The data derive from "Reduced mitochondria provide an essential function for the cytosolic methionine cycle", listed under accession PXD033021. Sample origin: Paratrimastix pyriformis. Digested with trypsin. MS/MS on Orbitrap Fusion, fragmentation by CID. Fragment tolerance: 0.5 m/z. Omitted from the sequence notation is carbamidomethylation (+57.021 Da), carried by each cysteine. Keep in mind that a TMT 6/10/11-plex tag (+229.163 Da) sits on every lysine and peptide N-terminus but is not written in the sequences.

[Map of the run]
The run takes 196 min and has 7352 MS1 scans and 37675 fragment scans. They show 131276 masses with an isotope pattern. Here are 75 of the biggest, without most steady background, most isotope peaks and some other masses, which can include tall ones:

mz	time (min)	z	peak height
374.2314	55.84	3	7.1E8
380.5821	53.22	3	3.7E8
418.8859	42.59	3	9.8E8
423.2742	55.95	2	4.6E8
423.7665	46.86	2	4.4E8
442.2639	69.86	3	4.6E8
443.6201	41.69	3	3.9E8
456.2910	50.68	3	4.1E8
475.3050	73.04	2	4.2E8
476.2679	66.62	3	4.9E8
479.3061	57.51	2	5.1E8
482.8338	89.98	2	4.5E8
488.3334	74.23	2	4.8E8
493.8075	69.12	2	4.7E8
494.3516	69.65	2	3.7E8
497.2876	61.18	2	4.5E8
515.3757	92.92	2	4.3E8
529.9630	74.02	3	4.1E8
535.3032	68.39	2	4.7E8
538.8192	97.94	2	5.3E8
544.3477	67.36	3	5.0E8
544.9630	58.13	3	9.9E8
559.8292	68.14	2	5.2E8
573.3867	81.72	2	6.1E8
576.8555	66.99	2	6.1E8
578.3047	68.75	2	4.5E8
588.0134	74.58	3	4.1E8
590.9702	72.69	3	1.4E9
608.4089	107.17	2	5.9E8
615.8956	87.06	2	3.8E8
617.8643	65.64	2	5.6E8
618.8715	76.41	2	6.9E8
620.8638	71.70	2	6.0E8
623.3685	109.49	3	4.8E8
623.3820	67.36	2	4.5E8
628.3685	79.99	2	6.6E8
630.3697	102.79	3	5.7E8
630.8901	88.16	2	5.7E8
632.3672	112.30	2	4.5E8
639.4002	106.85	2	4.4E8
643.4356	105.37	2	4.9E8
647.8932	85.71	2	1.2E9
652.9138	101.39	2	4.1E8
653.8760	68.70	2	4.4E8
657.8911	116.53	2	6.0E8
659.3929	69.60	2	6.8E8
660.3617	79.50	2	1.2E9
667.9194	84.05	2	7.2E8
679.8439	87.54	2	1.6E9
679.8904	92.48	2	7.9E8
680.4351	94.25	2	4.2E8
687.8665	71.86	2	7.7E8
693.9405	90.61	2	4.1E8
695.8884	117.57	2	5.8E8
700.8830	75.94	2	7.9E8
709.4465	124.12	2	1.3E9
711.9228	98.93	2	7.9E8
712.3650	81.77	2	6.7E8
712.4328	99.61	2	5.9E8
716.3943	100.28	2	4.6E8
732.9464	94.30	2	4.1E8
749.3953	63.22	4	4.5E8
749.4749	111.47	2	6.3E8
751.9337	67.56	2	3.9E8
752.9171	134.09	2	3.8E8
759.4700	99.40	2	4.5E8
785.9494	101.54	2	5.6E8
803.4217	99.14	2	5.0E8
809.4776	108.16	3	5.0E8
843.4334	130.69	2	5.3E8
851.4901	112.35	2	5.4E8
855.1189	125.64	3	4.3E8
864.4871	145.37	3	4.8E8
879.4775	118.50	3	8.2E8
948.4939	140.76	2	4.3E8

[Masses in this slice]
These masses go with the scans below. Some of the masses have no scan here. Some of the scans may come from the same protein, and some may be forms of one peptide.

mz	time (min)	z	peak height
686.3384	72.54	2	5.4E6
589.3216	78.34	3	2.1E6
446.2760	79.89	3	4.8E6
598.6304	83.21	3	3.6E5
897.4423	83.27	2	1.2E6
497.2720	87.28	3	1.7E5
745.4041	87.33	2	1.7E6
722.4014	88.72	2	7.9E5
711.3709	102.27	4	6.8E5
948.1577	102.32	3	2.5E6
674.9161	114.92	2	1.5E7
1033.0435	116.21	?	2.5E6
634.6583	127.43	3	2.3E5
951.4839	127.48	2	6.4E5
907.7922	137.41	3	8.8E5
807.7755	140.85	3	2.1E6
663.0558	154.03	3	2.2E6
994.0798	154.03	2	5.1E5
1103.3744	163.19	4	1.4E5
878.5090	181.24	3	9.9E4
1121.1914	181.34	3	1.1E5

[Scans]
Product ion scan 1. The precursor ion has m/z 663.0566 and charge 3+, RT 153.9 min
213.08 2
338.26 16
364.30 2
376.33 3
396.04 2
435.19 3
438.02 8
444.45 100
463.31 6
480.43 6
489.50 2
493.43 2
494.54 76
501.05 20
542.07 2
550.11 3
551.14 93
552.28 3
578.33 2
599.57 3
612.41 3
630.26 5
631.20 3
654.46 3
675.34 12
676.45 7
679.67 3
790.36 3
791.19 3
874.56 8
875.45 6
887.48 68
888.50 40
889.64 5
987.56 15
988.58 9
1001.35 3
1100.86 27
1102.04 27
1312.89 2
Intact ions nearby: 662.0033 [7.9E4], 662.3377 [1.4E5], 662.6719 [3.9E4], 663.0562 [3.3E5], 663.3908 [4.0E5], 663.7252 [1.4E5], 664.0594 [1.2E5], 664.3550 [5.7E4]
Ion assignments:
ion	m/z
y4^2	338.26
b5^2	364.30
y1	376.33
b6^2	438.02
y6^2	444.45
y2	463.31
b7^2	494.54
y7^2	501.05
b8^2	551.14
y3	578.33
b9^2	599.57
b4-H2O	612.41
b4	630.26
b4 isotope	631.20
y4	675.34
y10^2	679.67
y5	790.36
b6	874.56
y6	887.48
y6 isotope	888.50
b7	987.56
b7 isotope	988.58
b8	1100.86
b10	1312.89
Call: SLSLPFILPDPDSK (99%)
Protein: F-box domain-containing protein (PAPYR_3496, A0ABQ8UMQ5)

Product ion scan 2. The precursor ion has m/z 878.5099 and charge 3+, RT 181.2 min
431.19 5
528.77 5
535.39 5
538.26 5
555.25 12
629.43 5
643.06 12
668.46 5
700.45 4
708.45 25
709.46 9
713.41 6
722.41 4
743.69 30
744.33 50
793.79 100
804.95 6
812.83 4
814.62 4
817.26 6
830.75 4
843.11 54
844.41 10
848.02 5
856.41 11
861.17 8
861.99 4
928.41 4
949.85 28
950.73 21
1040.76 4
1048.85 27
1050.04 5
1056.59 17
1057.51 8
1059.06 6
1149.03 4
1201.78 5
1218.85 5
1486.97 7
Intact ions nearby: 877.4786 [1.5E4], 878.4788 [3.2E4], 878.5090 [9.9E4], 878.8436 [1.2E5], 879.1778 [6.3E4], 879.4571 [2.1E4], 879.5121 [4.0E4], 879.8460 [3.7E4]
Ion assignments:
ion	m/z
y5	555.25
b10^2	643.06
y6	668.46
b11^2	708.45
b12^2	744.33
b13^2	793.79
b6	814.62
b14^2	843.11
y9	949.85
y9 isotope	950.73
y10	1048.85
y10 isotope	1050.04
b8	1056.59
b8 isotope	1057.51
y12	1218.85
b12	1486.97
Call: VAVSEVNQPMMAVVAPILPLLGR (90%)
Protein: F-box domain-containing protein (PAPYR_3496, A0ABQ8UMQ5)

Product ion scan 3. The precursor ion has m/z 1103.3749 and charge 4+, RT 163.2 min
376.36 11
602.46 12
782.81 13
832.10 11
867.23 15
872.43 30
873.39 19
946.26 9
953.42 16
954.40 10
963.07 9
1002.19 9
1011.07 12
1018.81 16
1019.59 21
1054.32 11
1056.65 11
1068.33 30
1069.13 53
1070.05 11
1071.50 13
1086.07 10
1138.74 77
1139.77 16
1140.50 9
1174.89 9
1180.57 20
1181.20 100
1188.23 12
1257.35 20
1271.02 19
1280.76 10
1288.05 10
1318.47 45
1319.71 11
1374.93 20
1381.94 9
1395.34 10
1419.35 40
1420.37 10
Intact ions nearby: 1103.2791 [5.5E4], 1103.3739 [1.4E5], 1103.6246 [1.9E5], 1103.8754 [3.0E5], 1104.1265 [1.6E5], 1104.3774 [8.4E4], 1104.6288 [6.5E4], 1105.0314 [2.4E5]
Ion assignments:
ion	m/z
y1	376.36
y3	602.46
b12^2	782.81
b13^2	832.10
y14^2	867.23
b6	872.43
b6 isotope	873.39
b26^3	1011.07
y31^3	1180.57
y22^2	1288.05
y24^2	1374.93
Call: DDLAVEPPRDLLVSSSLVPTLCAPVRPPAVGLEDLLK (90%)
Protein: F-box domain-containing protein (PAPYR_3496, A0ABQ8UMQ5)

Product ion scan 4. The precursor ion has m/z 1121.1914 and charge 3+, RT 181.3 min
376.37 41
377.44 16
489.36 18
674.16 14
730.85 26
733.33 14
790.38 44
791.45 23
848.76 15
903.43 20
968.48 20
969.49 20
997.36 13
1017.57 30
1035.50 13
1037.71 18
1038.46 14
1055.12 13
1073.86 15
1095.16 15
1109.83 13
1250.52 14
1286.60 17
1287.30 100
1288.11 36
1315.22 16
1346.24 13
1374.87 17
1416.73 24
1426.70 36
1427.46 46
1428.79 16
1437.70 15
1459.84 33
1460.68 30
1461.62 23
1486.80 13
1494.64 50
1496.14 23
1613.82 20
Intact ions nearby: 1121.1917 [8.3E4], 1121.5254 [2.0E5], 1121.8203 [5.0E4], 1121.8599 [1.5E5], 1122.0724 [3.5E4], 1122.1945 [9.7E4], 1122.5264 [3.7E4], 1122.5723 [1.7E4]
Ion assignments:
ion	m/z
y1	376.37
y2	489.36
y4	733.33
y5	790.38
y5 isotope	791.45
y6	903.43
y15^2	968.48
y7	1017.57
b20^2	1286.60
b21^2	1315.22
y10	1374.87
b10	1426.70
y23^2	1428.79
Call: FEDEDDM[+15.9949]ADIGEDLFDLENLGDELK (90%)
Protein: Apoptosis antagonizing transcription factor (PAPYR_9631, A0ABQ8U7U8)

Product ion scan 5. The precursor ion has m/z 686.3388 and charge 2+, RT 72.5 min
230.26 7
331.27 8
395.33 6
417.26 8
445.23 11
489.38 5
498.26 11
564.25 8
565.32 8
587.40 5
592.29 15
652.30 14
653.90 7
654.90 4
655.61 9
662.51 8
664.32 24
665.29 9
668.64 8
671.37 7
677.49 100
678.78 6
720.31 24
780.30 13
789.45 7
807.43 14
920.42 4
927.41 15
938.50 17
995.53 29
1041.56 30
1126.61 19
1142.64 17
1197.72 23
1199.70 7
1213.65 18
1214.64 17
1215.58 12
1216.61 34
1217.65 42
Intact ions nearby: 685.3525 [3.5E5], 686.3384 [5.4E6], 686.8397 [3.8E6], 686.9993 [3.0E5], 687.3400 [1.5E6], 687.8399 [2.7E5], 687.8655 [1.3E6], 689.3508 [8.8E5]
Ion assignments:
ion	m/z
b1	331.27
b2	445.23
a3	564.25
y5	565.32
b3	592.29
y6	652.30
parent-H2O^2	677.49
b4	720.31
y7	780.30
b5-H2O	789.45
b5	807.43
b6-H2O	920.42
y8	927.41
b6	938.50
b7	995.53
y9	1041.56
b8	1126.61
b9	1197.72
Call: TNFQSMGMAR (99%)
Protein: F-box domain-containing protein (PAPYR_3496, A0ABQ8UMQ5)

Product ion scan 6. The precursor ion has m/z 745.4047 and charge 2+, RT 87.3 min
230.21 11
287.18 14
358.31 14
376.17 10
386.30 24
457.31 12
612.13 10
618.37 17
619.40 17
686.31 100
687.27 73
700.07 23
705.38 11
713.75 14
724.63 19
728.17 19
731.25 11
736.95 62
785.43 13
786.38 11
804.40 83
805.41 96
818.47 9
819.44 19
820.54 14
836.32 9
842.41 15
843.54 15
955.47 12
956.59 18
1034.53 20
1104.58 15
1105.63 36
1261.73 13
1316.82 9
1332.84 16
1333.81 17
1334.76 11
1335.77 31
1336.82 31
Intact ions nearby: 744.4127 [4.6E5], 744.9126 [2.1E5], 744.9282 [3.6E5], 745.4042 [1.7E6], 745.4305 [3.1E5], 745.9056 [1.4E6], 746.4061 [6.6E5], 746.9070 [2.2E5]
Ion assignments:
ion	m/z
b1	287.18
a2	358.31
b2	386.30
b3	457.31
b6	686.31
y6	705.38
b7	785.43
y7	804.40
b8	842.41
b9	955.47
y11	1104.58
Call: GVAGGDVGLSCLR (99%)
Protein: F-box domain-containing protein (PAPYR_3496, A0ABQ8UMQ5)

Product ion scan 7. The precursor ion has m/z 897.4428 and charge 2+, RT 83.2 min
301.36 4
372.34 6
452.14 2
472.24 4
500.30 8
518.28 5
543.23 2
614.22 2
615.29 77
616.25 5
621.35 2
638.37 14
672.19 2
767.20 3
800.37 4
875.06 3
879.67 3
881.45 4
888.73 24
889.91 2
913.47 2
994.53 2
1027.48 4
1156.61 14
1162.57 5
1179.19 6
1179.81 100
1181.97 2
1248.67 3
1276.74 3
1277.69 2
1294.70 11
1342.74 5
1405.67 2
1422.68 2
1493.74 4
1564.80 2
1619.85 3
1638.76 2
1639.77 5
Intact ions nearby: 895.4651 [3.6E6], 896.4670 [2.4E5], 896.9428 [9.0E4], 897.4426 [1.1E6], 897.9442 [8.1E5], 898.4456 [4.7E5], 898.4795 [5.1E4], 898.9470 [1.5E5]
Ion assignments:
ion	m/z
b1	301.36
b2	372.34
y3	452.14
a3	472.24
b3	500.30
b4	615.29
b4 isotope	616.25
y4-NH3	621.35
y4	638.37
y5	767.20
b6	800.37
y6	881.45
parent-H2O^2	888.73
b7	913.47
y7	994.53
b8	1027.48
b9	1156.61
y9-NH3	1162.57
y9	1179.81
y10-H2O	1276.74
y10	1294.70
b10	1342.74
y11-NH3	1405.67
y11	1422.68
y12	1493.74
b12	1619.85
Call: AAQN[+0.9840]GQLNEWYNR (99%)
Protein: Apoptosis antagonizing transcription factor (PAPYR_9631, A0ABQ8U7U8)

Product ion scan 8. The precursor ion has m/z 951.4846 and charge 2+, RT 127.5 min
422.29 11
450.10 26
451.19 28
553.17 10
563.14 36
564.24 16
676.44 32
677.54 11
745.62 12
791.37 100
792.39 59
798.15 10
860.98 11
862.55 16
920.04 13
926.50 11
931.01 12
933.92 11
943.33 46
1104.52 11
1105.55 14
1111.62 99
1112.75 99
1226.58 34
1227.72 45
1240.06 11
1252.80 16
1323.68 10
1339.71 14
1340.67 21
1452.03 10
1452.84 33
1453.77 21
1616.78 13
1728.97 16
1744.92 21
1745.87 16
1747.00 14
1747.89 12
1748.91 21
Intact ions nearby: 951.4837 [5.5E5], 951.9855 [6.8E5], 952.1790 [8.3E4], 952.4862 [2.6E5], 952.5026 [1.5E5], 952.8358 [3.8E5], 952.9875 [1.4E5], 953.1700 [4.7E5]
Ion assignments:
ion	m/z
a2	422.29
b2	450.10
y3	451.19
b3	563.14
b3 isotope	564.24
b4	676.44
b4 isotope	677.54
b5	791.37
b5 isotope	792.39
y6	798.15
b6	862.55
y7	926.50
parent-NH3^2	943.33
b8	1104.52
y9	1111.62
y10	1226.58
y11	1339.71
y12	1452.84
y12 isotope	1453.77
Call: GYLIDANQFAEFER (99%)
Protein: PH domain-containing protein (PAPYR_4123, A0ABQ8UKJ0)

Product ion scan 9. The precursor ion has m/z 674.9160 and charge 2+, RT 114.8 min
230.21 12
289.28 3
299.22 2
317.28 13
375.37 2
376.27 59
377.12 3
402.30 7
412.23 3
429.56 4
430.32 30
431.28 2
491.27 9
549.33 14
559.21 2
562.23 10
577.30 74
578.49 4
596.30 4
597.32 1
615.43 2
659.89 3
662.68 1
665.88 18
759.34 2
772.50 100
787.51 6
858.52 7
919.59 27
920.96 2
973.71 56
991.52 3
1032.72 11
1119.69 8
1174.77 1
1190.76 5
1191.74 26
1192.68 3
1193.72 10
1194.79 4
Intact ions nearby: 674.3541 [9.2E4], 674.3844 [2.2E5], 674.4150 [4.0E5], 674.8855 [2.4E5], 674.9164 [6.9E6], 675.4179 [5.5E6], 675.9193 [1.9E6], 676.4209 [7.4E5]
Ion assignments: no ion series assigned
Call: none found

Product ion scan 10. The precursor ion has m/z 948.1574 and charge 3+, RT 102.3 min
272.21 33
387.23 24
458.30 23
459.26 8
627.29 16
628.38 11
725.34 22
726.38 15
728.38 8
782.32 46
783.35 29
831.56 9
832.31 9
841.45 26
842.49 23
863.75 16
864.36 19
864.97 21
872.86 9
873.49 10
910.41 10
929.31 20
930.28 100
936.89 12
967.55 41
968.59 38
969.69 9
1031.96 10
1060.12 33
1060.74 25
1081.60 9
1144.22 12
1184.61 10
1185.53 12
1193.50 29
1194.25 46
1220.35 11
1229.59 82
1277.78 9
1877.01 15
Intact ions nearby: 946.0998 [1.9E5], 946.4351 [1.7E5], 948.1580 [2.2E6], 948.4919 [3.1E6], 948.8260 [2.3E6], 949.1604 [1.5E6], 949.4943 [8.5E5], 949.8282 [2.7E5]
Ion assignments:
ion	m/z
y2	272.21
y3	387.23
y4	458.30
y4 isotope	459.26
b4	627.29
y7	725.34
b5	728.38
y8	782.32
y8 isotope	783.35
b13^2	831.56
b6	841.45
b14-H2O^2	872.86
y9	910.41
y10	967.55
y23^2 or b21^2	1193.50
Call: VQAVTLSQQCTDTTIGQGPAVADPR (99%)
Protein: F-box domain-containing protein (PAPYR_3496, A0ABQ8UMQ5)

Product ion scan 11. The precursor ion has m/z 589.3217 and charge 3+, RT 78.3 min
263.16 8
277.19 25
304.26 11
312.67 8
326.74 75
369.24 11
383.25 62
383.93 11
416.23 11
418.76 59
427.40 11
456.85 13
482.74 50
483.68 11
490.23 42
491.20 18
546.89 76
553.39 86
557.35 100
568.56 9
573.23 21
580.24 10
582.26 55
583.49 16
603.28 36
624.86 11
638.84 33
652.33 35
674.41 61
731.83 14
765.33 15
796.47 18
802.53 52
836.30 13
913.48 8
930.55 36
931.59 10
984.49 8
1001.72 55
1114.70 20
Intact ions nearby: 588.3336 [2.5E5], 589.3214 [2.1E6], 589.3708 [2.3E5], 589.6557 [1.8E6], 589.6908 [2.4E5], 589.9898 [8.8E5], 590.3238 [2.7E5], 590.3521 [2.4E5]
Ion assignments:
ion	m/z
b3^2	277.19
y2	304.26
b4^2	326.74
b5^2	383.25
b2	416.23
b6^2	418.76
y7-H2O^2	456.85
b7^2	482.74
y3	490.23
y3 isotope	491.20
b8^2	546.89
b3	553.39
b9^2	582.26
y4	603.28
b10^2	638.84
b4	652.33
y5	674.41
b5	765.33
b12^2	796.47
y6	802.53
b6	836.30
y7-NH3	913.48
y7	930.55
y7 isotope	931.59
y8-NH3	984.49
y8	1001.72
y9	1114.70
Call: GEHVLAQQALWER (99%)
Protein: Apoptosis antagonizing transcription factor (PAPYR_9631, A0ABQ8U7U8)

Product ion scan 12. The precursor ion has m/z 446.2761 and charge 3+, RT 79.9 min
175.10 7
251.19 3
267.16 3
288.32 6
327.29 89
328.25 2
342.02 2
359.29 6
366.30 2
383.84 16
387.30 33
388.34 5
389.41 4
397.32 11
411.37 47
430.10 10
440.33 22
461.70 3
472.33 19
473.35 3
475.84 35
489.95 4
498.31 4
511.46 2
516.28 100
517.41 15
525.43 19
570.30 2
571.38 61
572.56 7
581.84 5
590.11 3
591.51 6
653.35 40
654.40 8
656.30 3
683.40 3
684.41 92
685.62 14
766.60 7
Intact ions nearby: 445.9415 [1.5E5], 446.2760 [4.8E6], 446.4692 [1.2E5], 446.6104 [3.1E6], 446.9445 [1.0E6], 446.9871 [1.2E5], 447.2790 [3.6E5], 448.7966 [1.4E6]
Ion assignments:
ion	m/z
y1	175.10
y2	288.32
y5^2	327.29
b1	359.29
y6^2	383.84
y3	387.30
y3 isotope	388.34
b5^2	411.37
parent-H2O^3	440.33
b2	472.33
b2 isotope	473.35
b6^2	475.84
y8^2	489.95
y4-H2O	498.31
y4	516.28
y4 isotope	517.41
b7^2	525.43
b3	571.38
b3 isotope	572.56
b8^2	581.84
y5	653.35
y5 isotope	654.40
b4	684.41
y6	766.60
Call: EIVLHEVIR (99%)
Protein: F-box domain-containing protein (PAPYR_3496, A0ABQ8UMQ5)

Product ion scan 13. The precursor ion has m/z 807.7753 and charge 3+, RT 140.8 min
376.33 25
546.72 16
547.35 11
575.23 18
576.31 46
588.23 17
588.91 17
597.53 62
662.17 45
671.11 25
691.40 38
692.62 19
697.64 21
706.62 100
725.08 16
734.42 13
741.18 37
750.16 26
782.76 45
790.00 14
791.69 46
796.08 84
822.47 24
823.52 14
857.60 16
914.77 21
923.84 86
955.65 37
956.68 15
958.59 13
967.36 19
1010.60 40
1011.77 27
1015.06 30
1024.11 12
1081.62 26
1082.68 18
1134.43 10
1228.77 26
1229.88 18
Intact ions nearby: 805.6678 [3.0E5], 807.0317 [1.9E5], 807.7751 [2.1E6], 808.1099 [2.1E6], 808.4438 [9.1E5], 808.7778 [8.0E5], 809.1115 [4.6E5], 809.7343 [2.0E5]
Ion assignments:
ion	m/z
y1	376.33
y3	576.31
b9^2	597.53
b10-H2O^2	662.17
b10^2	671.11
y4	691.40
b11-H2O^2	697.64
b11^2	706.62
y11-H2O^2	725.08
b12-H2O^2	741.18
b12^2	750.16
y12^2	791.69
y5	822.47
y5 isotope	823.52
b15-H2O^2	914.77
b15^2	923.84
b7	955.65
b7 isotope	956.68
y7	1010.60
y7 isotope	1011.77
y8	1081.62
y8 isotope	1082.68
y9	1228.77
y9 isotope	1229.88
Call: LEAALLDHTFASTMDSLK (99%)
Protein: F-box domain-containing protein (PAPYR_3496, A0ABQ8UMQ5)

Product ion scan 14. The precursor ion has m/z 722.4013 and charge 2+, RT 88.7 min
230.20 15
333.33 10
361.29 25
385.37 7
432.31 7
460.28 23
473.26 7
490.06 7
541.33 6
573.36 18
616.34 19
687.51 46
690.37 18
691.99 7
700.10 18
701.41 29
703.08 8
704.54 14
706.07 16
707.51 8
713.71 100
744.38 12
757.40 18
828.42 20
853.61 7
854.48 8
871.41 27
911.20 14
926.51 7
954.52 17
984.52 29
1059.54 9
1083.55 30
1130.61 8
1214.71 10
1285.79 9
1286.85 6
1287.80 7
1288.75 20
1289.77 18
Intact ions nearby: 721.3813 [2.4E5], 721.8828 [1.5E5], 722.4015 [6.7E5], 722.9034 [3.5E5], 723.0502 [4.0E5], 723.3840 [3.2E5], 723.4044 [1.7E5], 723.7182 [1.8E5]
Ion assignments:
ion	m/z
a1	333.33
b1	361.29
a2	432.31
b2	460.28
y5-NH3	473.26
y5	490.06
b3	573.36
b4	687.51
parent-H2O^2	713.71
b5	744.38
y8	757.40
y9-NH3	854.48
y9	871.41
a7	926.51
b7	954.52
y10	984.52
y11	1083.55
Call: MVLNGPLGSGNR (99%)
Protein: Apoptosis antagonizing transcription factor (PAPYR_9631, A0ABQ8U7U8)

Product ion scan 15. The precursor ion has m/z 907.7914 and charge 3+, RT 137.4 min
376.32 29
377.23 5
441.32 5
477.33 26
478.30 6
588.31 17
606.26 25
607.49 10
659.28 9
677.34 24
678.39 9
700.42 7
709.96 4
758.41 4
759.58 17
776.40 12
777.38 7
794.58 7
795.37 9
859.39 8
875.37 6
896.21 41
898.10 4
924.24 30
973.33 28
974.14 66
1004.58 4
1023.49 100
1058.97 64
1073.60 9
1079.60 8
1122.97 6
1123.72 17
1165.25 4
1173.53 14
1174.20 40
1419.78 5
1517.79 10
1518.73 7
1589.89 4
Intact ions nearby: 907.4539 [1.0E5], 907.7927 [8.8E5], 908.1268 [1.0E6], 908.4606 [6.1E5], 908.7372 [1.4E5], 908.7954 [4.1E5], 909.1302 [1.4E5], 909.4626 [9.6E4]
Ion assignments:
ion	m/z
y1	376.32
y1 isotope	377.23
y2	477.33
y2 isotope	478.30
y3-H2O	588.31
y3	606.26
y4-H2O	659.28
y4	677.34
y4 isotope	678.39
b4	700.42
b10^2	709.96
y5-H2O	758.41
b11^2	759.58
y5	776.40
y5 isotope	777.38
b12^2	795.37
b13^2	859.39
y6	875.37
b14^2	924.24
b15^2	973.33
y7	1004.58
b17^2	1058.97
b18^2	1122.97
b11	1517.79
b11 isotope	1518.73
Call: EEVISEEDEEVAEEVVAETK (90%)
Protein: F-box domain-containing protein (PAPYR_3496, A0ABQ8UMQ5)

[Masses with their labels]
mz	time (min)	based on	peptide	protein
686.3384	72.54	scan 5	TNFQSMGMAR	F-box domain-containing protein (A0ABQ8UMQ5)
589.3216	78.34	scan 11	GEHVLAQQALWER	Apoptosis antagonizing transcription factor (A0ABQ8U7U8)
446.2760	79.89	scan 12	EIVLHEVIR	F-box domain-containing protein (A0ABQ8UMQ5)
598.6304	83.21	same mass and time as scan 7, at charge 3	AAQN[+0.9840]GQLNEWYNR	Apoptosis antagonizing transcription factor (A0ABQ8U7U8)
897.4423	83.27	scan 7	AAQN[+0.9840]GQLNEWYNR	Apoptosis antagonizing transcription factor (A0ABQ8U7U8)
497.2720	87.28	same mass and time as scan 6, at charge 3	GVAGGDVGLSCLR	F-box domain-containing protein (A0ABQ8UMQ5)
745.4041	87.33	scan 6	GVAGGDVGLSCLR	F-box domain-containing protein (A0ABQ8UMQ5)
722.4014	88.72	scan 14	MVLNGPLGSGNR	Apoptosis antagonizing transcription factor (A0ABQ8U7U8)
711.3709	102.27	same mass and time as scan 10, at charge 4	VQAVTLSQQCTDTTIGQGPAVADPR	F-box domain-containing protein (A0ABQ8UMQ5)
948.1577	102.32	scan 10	VQAVTLSQQCTDTTIGQGPAVADPR	F-box domain-containing protein (A0ABQ8UMQ5)
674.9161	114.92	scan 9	not assigned	-
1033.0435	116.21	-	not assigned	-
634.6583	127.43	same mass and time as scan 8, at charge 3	GYLIDANQFAEFER	PH domain-containing protein (A0ABQ8UKJ0)
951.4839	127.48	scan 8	GYLIDANQFAEFER	PH domain-containing protein (A0ABQ8UKJ0)
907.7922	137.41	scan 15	EEVISEEDEEVAEEVVAETK	F-box domain-containing protein (A0ABQ8UMQ5)
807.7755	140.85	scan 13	LEAALLDHTFASTMDSLK	F-box domain-containing protein (A0ABQ8UMQ5)
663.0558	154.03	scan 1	SLSLPFILPDPDSK	F-box domain-containing protein (A0ABQ8UMQ5)
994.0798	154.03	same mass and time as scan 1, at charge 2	SLSLPFILPDPDSK	F-box domain-containing protein (A0ABQ8UMQ5)
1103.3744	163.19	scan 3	DDLAVEPPRDLLVSSSLVPTLCAPVRPPAVGLEDLLK	F-box domain-containing protein (A0ABQ8UMQ5)
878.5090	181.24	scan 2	VAVSEVNQPMMAVVAPILPLLGR	F-box domain-containing protein (A0ABQ8UMQ5)
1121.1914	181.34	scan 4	FEDEDDM[+15.9949]ADIGEDLFDLENLGDELK	Apoptosis antagonizing transcription factor (A0ABQ8U7U8)

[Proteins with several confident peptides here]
- Scans 1, 2, 3, 5, 6, 10, 12, 13 and 15: 9 peptides of F-box domain-containing protein (PAPYR_3496, A0ABQ8UMQ5). These scans cover residues 63-82, 194-202, 248-284, 294-316, 352-369, 384-397, 628-652, 742-754 and 764-773 of its 845 residues.
- Scans 4, 7, 11 and 14: 4 peptides of Apoptosis antagonizing transcription factor (PAPYR_9631, A0ABQ8U7U8). These scans cover residues 14-38, 120-132, 138-149 and 249-261 of its 820 residues.